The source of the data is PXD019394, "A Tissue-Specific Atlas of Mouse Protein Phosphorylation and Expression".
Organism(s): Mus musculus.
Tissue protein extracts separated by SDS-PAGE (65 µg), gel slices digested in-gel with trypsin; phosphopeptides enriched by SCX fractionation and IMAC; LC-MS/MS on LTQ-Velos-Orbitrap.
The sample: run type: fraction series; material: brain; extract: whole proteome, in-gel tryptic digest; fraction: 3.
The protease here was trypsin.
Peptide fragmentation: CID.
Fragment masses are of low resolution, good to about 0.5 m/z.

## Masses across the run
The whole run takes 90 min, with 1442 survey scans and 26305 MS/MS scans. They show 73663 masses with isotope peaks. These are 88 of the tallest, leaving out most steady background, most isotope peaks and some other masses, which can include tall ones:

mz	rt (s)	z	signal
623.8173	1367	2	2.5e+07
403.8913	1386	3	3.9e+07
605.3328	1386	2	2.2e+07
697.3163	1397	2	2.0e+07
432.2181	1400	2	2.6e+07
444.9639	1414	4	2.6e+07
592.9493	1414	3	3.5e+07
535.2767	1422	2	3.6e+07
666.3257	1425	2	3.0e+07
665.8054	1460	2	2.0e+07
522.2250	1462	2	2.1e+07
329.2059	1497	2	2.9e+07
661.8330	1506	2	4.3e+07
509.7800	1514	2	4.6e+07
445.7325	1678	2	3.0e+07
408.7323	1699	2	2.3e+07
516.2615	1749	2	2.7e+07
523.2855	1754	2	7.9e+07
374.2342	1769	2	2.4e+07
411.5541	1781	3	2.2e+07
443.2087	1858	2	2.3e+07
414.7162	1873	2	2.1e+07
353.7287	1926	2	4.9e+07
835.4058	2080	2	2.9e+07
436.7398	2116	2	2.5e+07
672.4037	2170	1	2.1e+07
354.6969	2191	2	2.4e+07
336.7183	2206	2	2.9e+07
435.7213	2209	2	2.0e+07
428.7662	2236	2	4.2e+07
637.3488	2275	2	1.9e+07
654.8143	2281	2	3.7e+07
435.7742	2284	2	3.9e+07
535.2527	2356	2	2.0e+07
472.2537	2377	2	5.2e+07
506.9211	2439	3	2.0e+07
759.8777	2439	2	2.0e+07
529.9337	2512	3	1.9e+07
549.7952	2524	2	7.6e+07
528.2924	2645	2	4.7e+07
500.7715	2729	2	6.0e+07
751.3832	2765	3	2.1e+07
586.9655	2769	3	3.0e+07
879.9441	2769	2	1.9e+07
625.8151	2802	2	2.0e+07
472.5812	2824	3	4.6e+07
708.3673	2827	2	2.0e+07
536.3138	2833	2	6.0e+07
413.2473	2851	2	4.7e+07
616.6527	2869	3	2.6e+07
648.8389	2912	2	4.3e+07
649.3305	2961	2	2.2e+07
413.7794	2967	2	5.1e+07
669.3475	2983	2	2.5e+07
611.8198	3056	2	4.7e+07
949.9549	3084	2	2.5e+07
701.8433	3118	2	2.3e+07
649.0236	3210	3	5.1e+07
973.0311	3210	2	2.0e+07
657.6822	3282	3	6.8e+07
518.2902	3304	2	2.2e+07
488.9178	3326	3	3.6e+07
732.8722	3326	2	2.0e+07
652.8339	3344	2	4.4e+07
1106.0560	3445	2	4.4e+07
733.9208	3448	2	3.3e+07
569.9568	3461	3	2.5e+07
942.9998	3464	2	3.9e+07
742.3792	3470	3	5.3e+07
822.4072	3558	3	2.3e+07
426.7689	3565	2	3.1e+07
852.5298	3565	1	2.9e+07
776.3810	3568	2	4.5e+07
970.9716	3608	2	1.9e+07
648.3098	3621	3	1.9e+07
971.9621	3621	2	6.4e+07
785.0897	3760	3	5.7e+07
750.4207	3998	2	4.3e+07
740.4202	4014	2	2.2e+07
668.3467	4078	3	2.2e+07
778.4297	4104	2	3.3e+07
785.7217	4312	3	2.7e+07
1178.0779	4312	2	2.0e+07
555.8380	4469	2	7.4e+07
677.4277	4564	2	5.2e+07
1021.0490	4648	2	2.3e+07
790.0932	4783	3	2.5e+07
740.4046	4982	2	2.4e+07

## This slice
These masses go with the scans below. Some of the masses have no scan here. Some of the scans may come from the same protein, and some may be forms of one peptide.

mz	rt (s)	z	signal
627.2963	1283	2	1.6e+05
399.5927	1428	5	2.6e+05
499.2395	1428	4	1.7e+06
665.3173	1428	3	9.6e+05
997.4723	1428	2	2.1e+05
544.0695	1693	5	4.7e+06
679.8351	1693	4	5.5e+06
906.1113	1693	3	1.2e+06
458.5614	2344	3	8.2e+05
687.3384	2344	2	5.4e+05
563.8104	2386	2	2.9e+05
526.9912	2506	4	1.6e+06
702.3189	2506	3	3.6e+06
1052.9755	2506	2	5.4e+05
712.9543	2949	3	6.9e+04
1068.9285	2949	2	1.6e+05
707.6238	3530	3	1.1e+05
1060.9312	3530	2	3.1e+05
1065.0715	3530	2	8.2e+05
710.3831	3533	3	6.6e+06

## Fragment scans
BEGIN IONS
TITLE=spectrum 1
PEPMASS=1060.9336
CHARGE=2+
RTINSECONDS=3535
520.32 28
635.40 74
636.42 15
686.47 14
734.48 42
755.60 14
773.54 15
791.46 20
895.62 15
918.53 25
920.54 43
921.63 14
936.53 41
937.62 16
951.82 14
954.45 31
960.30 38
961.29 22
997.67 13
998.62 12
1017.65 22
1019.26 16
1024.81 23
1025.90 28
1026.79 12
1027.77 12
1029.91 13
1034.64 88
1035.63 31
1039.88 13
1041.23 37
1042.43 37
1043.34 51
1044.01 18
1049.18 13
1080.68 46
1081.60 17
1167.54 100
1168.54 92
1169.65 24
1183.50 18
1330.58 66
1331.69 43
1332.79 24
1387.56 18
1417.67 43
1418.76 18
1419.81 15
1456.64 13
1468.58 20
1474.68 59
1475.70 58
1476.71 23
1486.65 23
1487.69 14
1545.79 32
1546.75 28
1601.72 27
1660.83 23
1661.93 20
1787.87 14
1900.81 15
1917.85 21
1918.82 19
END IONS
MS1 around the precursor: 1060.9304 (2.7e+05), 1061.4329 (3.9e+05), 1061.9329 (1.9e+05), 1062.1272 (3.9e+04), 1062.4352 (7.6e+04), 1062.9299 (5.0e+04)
Explained peaks:
m/z 520.32: y5
m/z 635.40: y6 +D
m/z 734.48: y7 +V
m/z 920.54: y8 +W
m/z 1080.68: y9 +C(+57.02)
m/z 1167.54: y10 +S
m/z 1330.58: y11 +Y
m/z 1417.67: y12 +S
m/z 1474.68: y13 +G
m/z 1545.79: y14 +A
m/z 773.54: y14^2+
m/z 1660.83: y15 +D
m/z 895.62: y16^2+ +E
m/z 1918.82: y17 +E
m/z 960.30: y17^2+
m/z 791.46: b8
m/z 954.45: b9 +Y
m/z 1387.56: b12 +SC(+57.02)W
m/z 1486.65: b13 +V
m/z 1601.72: b14 +D
m/z 1917.85: b17 +NAM
m/z 1456.64: y13-18
m/z 686.47: b7-18
m/z 936.53: b9-18
m/z 1183.50: b11-18
m/z 1468.58: b13-18
m/z 1900.81: b17-17 or y17-18
m/z 636.42: y6 isotope
m/z 921.63: y8 isotope
m/z 937.62: b9-18 isotope
m/z 1081.60: y9 isotope
m/z 1168.54: y10 isotope
m/z 1331.69: y11 isotope
m/z 1418.76: y12 isotope
m/z 1475.70: y13 isotope
m/z 1487.69: b13 isotope
m/z 1546.75: y14 isotope
m/z 1661.93: y15 isotope
Shortlist:
* TTEEDAGSYSC(+57.02)WVDNAMGK - confident, 99%

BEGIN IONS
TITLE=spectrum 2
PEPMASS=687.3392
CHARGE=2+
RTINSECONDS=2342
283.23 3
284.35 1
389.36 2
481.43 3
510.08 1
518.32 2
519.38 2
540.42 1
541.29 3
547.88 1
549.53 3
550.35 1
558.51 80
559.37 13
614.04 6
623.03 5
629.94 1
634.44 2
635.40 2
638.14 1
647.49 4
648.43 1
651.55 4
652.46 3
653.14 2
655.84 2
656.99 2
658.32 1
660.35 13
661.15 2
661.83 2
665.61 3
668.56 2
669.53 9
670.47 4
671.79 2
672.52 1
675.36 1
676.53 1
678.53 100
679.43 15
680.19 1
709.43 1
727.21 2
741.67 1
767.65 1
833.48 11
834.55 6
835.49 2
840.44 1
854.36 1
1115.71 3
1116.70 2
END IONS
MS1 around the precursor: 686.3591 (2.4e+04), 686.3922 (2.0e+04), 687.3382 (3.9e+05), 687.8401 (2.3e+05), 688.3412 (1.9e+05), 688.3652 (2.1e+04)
Explained peaks:
m/z 518.32: y4
m/z 647.49: y5 +E
m/z 833.48: y6 +W
m/z 481.43: y7^2+ +K
m/z 1115.71: y9 +PG
m/z 558.51: y9^2+
m/z 623.03: y10^2+ +E
m/z 541.29: b5
m/z 614.04: y10-18^2+
m/z 678.53: parent-18^2+
m/z 648.43: y5 isotope
m/z 834.55: y6 isotope
m/z 1116.70: y9 isotope
Shortlist:
* EEPGKWEELTR - confident, 99%

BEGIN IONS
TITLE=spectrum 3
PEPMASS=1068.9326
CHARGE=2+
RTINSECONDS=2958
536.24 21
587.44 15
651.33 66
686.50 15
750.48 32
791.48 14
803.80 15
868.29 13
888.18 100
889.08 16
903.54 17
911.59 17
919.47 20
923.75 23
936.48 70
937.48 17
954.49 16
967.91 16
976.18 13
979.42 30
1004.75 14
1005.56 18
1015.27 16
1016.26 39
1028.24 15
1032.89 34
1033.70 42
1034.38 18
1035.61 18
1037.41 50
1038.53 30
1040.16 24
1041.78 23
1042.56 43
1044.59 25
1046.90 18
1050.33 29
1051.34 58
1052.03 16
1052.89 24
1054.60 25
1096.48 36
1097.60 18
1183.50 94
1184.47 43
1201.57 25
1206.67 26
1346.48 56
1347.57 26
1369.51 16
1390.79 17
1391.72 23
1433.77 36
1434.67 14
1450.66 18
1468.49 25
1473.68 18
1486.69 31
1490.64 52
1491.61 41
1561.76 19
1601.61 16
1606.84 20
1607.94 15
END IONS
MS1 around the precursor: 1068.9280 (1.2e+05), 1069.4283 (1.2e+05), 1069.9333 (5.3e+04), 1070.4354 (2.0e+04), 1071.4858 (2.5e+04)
Against scan 1, the neutral mass is about 16.00 Da heavier. Recurring here: scan 1's b8, b9, b13 and b14. Moved by the same mass: that scan's y5 to 536.24, y6 to 651.33, y7 to 750.48, y8 to 936.48, y9 to 1096.48.
Explained peaks:
m/z 536.24: y5
m/z 651.33: y6 +D
m/z 750.48: y7 +V
m/z 936.48: y8 +W
m/z 1096.48: y9 +C(+57.02)
m/z 1183.50: y10 +S
m/z 1346.48: y11 +Y
m/z 1433.77: y12 +S
m/z 1490.64: y13 +G
m/z 1561.76: y14 +A
m/z 903.54: y16^2+ +ED
m/z 967.91: y17^2+ +E
m/z 791.48: b8
m/z 954.49: b9 +Y
m/z 1201.57: b11 +SC(+57.02)
m/z 1486.69: b13 +WV
m/z 1601.61: b14 +D
m/z 919.47: y8-17
m/z 1369.51: b12-18
m/z 937.48: y8 isotope
m/z 1097.60: y9 isotope
m/z 1184.47: y10 isotope
m/z 1347.57: y11 isotope
m/z 1434.67: y12 isotope
m/z 1491.61: y13 isotope
Shortlist:
* TTEEDAGSYSC(+57.02)WVDNAM(+15.99)GK - confident, 99%

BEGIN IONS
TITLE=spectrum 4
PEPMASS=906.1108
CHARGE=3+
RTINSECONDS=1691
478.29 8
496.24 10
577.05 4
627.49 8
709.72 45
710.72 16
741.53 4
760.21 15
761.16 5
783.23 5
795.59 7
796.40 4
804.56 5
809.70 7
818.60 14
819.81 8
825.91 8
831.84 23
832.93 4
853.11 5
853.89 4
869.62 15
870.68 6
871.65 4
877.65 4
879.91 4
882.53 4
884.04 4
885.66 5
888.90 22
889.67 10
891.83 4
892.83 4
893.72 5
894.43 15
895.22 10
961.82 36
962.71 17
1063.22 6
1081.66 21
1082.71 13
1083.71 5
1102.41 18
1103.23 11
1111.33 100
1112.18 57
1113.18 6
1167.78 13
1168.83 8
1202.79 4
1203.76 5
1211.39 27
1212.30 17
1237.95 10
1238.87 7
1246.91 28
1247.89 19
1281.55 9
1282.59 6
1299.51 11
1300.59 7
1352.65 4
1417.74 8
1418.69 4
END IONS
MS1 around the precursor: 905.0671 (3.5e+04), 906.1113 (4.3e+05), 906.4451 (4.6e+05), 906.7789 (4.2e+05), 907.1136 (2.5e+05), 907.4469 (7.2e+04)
Explained peaks:
m/z 627.49: y5
m/z 741.53: y6 +N
m/z 869.62: y7 +K
m/z 1081.66: y9 +PD
m/z 577.05: y10^2+ +A
m/z 1417.74: y13 +PPA
m/z 709.72: y13^2+
m/z 760.21: y14^2+ +T
m/z 961.82: y17^2+ +HHE
m/z 1111.33: y20^2+ +PSD
m/z 1167.78: y21^2+ +L
m/z 1211.39: y22^2+ +S
m/z 1246.91: y23^2+ +A
m/z 831.84: y23^3+
m/z 496.24: b5
m/z 795.59: b8 +PSD
m/z 1299.51: b12
m/z 818.60: b16^2+
m/z 478.29: b5-18
m/z 1281.55: b12-18
m/z 796.40: b8 isotope
m/z 870.68: y7 isotope
m/z 1082.71: y9 isotope
m/z 1282.59: b12-18 isotope
m/z 1300.59: b12 isotope
m/z 1418.69: y13 isotope
Shortlist:
* SHASLPSDHHETPPAAPDKNPQNIR - confident, 99%

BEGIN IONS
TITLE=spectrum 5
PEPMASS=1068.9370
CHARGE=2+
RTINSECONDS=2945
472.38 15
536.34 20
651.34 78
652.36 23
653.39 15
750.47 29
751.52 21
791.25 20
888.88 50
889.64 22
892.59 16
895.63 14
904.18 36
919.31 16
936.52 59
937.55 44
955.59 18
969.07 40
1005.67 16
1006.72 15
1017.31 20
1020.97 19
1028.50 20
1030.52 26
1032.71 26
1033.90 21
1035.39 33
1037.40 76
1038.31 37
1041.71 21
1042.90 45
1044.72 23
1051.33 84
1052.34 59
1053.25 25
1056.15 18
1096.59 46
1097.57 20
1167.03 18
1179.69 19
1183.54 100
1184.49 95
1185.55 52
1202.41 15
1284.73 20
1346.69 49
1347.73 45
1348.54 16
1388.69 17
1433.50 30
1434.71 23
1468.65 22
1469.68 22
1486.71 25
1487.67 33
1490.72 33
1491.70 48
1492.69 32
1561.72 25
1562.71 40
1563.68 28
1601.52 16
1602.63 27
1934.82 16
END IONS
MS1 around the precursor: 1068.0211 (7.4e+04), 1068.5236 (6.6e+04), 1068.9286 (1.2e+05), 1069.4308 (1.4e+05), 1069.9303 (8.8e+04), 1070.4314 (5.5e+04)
The same precursor as scan 3 and at about the same time. Shared peaks include that scan's y7, y8, y9, y10, y11, y12, y13 and y14.
Explained peaks:
m/z 536.34: y5
m/z 651.34: y6 +D
m/z 750.47: y7 +V
m/z 936.52: y8 +W
m/z 1096.59: y9 +C(+57.02)
m/z 1183.54: y10 +S
m/z 1346.69: y11 +Y
m/z 1433.50: y12 +S
m/z 1490.72: y13 +G
m/z 1561.72: y14 +A
m/z 1934.82: y17 +EED
m/z 791.25: b8
m/z 1486.71: b13
m/z 1468.65: b13-18
m/z 652.36: y6 isotope
m/z 937.55: y8 isotope
m/z 1097.57: y9 isotope
m/z 1347.73: y11 isotope
m/z 1469.68: b13-18 isotope
Shortlist:
* TTEEDAGSYSC(+57.02)WVDNAM(+15.99)GK - fairly confident, 90%

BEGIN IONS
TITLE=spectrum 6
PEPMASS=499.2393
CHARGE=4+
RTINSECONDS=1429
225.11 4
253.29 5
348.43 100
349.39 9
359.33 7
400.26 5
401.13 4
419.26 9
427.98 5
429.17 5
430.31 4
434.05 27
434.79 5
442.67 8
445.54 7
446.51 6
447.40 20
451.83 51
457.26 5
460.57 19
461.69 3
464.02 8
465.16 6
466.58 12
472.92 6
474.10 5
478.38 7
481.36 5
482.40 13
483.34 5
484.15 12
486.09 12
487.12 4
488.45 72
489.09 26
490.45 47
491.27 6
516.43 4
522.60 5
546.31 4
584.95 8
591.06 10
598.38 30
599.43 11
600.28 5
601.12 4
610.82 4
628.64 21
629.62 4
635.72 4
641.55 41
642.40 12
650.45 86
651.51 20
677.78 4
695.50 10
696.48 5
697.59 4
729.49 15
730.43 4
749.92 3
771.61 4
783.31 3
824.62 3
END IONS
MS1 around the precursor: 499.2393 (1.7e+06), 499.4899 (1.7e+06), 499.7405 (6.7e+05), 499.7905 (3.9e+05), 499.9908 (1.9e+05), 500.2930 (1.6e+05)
Relative to scan 4, the neutral mass is about 722.38 Da lighter. Moved by the same mass, divided by the ion's charge: scan 4's y9 to 359.33 (y3 here), y13 to 695.50 (y7 here), y13^2+ to 348.43 (y7^2+ here), y20^2+ to 749.92 (y14^2+ here).
Explained peaks:
m/z 359.33: y3 +PDK
m/z 598.38: y6 +PAA
m/z 695.50: y7 +P
m/z 348.43: y7^2+
m/z 749.92: y14^2+
m/z 225.11: b2 +SH
m/z 650.45: b12^2+
m/z 434.05: b12^3+
m/z 484.15: y5-17
m/z 641.55: b12-18^2+
m/z 466.58: b9^2+ or b13^3+
m/z 599.43: y6 isotope
m/z 696.48: y7 isotope
Shortlist:
* SHASLPSDHHETPPAAPDK - confident, 98%

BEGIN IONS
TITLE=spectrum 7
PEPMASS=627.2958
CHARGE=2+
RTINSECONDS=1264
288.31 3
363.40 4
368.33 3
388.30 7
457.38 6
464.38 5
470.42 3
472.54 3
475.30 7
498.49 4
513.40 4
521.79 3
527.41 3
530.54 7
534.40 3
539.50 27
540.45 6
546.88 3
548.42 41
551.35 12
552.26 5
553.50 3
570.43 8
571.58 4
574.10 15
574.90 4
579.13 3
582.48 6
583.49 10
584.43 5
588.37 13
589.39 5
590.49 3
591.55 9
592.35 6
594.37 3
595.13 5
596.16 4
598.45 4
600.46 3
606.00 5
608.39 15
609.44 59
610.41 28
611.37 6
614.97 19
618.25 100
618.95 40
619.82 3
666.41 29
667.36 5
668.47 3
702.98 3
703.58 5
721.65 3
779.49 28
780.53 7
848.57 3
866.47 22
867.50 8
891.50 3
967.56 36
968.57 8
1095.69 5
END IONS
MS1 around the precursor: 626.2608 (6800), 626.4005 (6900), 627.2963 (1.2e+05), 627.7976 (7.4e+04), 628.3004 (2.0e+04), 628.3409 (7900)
Explained peaks:
m/z 363.40: y3 +SEK
m/z 464.38: y4 +T
m/z 551.35: y5 +S
m/z 666.41: y6 +D
m/z 779.49: y7 +L
m/z 866.47: y8 +S
m/z 967.56: y9 +T
m/z 1095.69: y10 +Q
m/z 548.42: y10^2+
m/z 388.30: b4
m/z 475.30: b5 +S
m/z 588.37: b6 +L
m/z 891.50: b9 +DST
m/z 534.40: y5-17
m/z 848.57: y8-18
m/z 539.50: y10-18^2+
m/z 457.38: b5-18
m/z 570.43: b6-18
m/z 618.25: parent-18^2+
m/z 552.26: y5 isotope
m/z 571.58: b6-18 isotope
m/z 589.39: b6 isotope
m/z 667.36: y6 isotope
m/z 780.53: y7 isotope
m/z 867.50: y8 isotope
m/z 968.57: y9 isotope
Shortlist:
* SAQTSLDSTSEK - confident, 99%

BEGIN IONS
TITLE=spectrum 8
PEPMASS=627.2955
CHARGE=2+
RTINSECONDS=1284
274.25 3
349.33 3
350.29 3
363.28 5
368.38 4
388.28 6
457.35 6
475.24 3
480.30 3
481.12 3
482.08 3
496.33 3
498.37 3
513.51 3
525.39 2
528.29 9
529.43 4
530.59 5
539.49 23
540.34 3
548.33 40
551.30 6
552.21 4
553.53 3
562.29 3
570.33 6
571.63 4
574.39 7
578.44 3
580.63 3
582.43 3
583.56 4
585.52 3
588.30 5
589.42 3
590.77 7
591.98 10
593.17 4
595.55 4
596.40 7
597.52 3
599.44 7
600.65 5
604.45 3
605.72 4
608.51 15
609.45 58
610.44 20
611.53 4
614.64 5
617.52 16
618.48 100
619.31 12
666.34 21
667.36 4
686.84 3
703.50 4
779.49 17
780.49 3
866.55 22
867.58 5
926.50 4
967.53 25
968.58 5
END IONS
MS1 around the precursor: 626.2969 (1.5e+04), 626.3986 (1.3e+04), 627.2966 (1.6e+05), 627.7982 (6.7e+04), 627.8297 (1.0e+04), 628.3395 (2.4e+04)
Same precursor as scan 7 and at about the same time. Recurring here: scan 7's b6, y3, y5, y6, y7, y8, y9 and y10^2+.
Explained peaks:
m/z 363.28: y3 +SEK
m/z 551.30: y5 +ST
m/z 666.34: y6 +D
m/z 779.49: y7 +L
m/z 866.55: y8 +S
m/z 967.53: y9 +T
m/z 548.33: y10^2+ +Q
m/z 388.28: b4
m/z 475.24: b5 +S
m/z 588.30: b6 +L
m/z 703.50: b7 +D
m/z 539.49: y10-18^2+
m/z 457.35: b5-18
m/z 570.33: b6-18
m/z 618.48: parent-18^2+
m/z 667.36: y6 isotope
m/z 780.49: y7 isotope
m/z 867.58: y8 isotope
m/z 968.58: y9 isotope
Shortlist:
* SAQTSLDSTSEK - confident, 99%

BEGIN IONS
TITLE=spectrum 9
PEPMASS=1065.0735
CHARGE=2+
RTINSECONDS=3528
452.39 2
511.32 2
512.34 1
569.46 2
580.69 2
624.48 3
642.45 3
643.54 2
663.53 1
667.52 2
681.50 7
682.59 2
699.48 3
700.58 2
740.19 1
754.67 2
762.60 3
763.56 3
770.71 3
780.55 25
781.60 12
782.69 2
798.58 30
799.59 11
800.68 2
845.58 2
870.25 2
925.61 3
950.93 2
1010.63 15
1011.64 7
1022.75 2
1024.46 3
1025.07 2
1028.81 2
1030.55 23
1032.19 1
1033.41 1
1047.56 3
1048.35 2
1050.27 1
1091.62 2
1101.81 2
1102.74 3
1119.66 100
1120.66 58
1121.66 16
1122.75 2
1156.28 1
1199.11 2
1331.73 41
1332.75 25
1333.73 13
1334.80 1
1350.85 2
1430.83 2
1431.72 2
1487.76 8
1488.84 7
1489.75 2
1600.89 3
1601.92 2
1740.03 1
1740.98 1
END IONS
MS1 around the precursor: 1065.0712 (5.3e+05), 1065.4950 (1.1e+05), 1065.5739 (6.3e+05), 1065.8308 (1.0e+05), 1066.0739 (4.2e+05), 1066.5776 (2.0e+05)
Explained peaks:
m/z 925.61: y8
m/z 1119.66: y10 +PP
m/z 1331.73: y12 +PD
m/z 1430.83: y13 +V
m/z 1487.76: y14 +G
m/z 1600.89: y15 +L
m/z 642.45: b6
m/z 699.48: b7 +G
m/z 798.58: b8 +V
m/z 1010.63: b10 +PD
m/z 1488.84: b15
m/z 1102.74: y10-17
m/z 511.32: b5-18
m/z 624.48: b6-18
m/z 681.50: b7-18
m/z 780.55: b8-18
m/z 643.54: b6 isotope
m/z 682.59: b7-18 isotope
m/z 799.59: b8 isotope
m/z 1011.64: b10 isotope
m/z 1120.66: y10 isotope
m/z 1332.75: y12 isotope
m/z 1431.72: y13 isotope
m/z 1489.75: b15 isotope
m/z 1601.92: y15 isotope
Shortlist:
* TQVTVLGVPDPPGNLHLSER - confident, 99%

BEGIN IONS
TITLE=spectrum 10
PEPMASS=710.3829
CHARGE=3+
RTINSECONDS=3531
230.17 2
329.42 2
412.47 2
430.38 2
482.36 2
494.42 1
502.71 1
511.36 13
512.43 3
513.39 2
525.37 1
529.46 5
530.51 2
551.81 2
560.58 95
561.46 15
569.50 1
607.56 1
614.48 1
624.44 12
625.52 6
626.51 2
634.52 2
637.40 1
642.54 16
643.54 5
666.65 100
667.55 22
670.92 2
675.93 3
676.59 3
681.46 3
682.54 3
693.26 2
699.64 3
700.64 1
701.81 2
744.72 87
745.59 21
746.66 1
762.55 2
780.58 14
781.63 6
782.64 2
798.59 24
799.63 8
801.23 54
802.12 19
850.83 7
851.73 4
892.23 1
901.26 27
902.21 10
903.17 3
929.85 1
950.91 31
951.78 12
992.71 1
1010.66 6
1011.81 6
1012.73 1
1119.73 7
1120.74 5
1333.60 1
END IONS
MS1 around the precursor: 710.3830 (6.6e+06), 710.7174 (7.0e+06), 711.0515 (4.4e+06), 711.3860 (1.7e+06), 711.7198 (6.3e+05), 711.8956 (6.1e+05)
The same neutral mass as scan 9, at another charge and at about the same time. The peaks in common include scan 9's b6, b7, b8, b10 and y10.
Explained peaks:
m/z 1119.73: y10
m/z 560.58: y10^2+
m/z 666.65: y12^2+ +PD
m/z 744.72: y14^2+ +GV
m/z 801.23: y15^2+ +L
m/z 850.83: y16^2+ +V
m/z 901.26: y17^2+ +T
m/z 950.91: y18^2+ +V
m/z 230.17: b2 +TQ
m/z 329.42: b3 +V
m/z 529.46: b5 +TV
m/z 642.54: b6 +L
m/z 699.64: b7 +G
m/z 798.59: b8 +V
m/z 1010.66: b10 +PD
m/z 511.36: b5-18
m/z 681.46: b7-18
m/z 780.58: b8-18
m/z 624.44: b6-18 or y5-17
m/z 530.51: b5 isotope
m/z 643.54: b6 isotope
m/z 700.64: b7 isotope
m/z 799.63: b8 isotope
m/z 1120.74: y10 isotope
Shortlist:
* TQVTVLGVPDPPGNLHLSER - fairly confident, 90%

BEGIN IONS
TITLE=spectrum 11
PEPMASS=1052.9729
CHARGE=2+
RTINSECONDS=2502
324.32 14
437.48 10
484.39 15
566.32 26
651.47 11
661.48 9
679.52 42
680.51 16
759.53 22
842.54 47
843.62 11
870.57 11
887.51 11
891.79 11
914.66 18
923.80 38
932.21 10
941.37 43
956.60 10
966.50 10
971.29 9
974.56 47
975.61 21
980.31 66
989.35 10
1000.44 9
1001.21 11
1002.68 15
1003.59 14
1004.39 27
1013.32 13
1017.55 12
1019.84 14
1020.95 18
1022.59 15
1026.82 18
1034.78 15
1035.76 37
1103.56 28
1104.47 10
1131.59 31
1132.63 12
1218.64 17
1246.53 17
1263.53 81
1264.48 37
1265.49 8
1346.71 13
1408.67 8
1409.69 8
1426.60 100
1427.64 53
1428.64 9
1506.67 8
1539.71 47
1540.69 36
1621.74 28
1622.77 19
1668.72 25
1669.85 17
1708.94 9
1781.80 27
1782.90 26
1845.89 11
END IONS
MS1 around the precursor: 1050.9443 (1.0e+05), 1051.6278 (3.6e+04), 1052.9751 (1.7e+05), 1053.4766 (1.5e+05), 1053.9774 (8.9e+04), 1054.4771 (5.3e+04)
Explained peaks:
m/z 484.39: y4
m/z 759.53: y6 +C(+57.02)D
m/z 887.51: y7 +Q
m/z 974.56: y8 +S
m/z 1103.56: y9 +E
m/z 1263.53: y10 +C(+57.02)
m/z 1426.60: y11 +Y
m/z 1539.71: y12 +L
m/z 1668.72: y13 +E
m/z 1781.80: y14 +L
m/z 941.37: y15^2+ +V
m/z 324.32: b3 +SHV
m/z 566.32: b5 +LE
m/z 679.52: b6 +L
m/z 842.54: b7 +Y
m/z 1002.68: b8 +C(+57.02)
m/z 1131.59: b9 +E
m/z 1218.64: b10 +S
m/z 1346.71: b11 +Q
m/z 1506.67: b12 +C(+57.02)
m/z 1621.74: b13 +D
m/z 1845.89: b15 +SH
m/z 923.80: b15^2+
m/z 980.31: b16^2+ +L
m/z 1246.53: y10-17
m/z 1408.67: y11-18
m/z 1409.69: y11-17
m/z 661.48: b6-18
m/z 651.47: a6
m/z 680.51: b6 isotope
m/z 843.62: b7 isotope
m/z 975.61: y8 isotope
m/z 1104.47: y9 isotope
m/z 1132.63: b9 isotope
m/z 1264.48: y10 isotope
m/z 1427.64: y11 isotope
m/z 1540.69: y12 isotope
m/z 1622.77: b13 isotope
m/z 1669.85: y13 isotope
m/z 1782.90: y14 isotope
Shortlist:
* SHVLELYC(+57.02)ESQC(+57.02)DSHLK - confident, 99%

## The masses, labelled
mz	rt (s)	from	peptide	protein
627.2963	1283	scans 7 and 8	SAQTSLDSTSEK	Chl1
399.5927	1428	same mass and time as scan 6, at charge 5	SHASLPSDHHETPPAAPDK	Chl1
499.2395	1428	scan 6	SHASLPSDHHETPPAAPDK	Chl1
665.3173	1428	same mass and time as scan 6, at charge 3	SHASLPSDHHETPPAAPDK	Chl1
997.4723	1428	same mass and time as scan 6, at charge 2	SHASLPSDHHETPPAAPDK	Chl1
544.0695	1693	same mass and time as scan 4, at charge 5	SHASLPSDHHETPPAAPDKNPQNIR	Chl1
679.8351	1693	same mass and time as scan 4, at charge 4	SHASLPSDHHETPPAAPDKNPQNIR	Chl1
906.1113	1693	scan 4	SHASLPSDHHETPPAAPDKNPQNIR	Chl1
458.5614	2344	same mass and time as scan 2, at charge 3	EEPGKWEELTR	Chl1
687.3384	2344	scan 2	EEPGKWEELTR	Chl1
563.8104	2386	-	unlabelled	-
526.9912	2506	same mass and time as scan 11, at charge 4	SHVLELYC(+57.02)ESQC(+57.02)DSHLK	Chl1
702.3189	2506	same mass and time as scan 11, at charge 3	SHVLELYC(+57.02)ESQC(+57.02)DSHLK	Chl1
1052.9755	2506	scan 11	SHVLELYC(+57.02)ESQC(+57.02)DSHLK	Chl1
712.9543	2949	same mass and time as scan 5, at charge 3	TTEEDAGSYSC(+57.02)WVDNAM(+15.99)GK	Chl1
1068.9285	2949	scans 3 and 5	TTEEDAGSYSC(+57.02)WVDNAM(+15.99)GK	Chl1
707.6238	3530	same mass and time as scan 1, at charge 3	TTEEDAGSYSC(+57.02)WVDNAMGK	Chl1
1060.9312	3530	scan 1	TTEEDAGSYSC(+57.02)WVDNAMGK	Chl1
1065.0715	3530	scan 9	TQVTVLGVPDPPGNLHLSER	Chl1
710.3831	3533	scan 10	TQVTVLGVPDPPGNLHLSER	Chl1

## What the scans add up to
- Scans 1, 2, 3, 4, 5, 6, 7, 8, 9, 10 and 11: 7 peptides of Neural cell adhesion molecule L1-like protein (Chl1, P70232). These scans cover residues 484-502, 529-545, 592-623, 654-664 and 695-719 of its 1209 residues.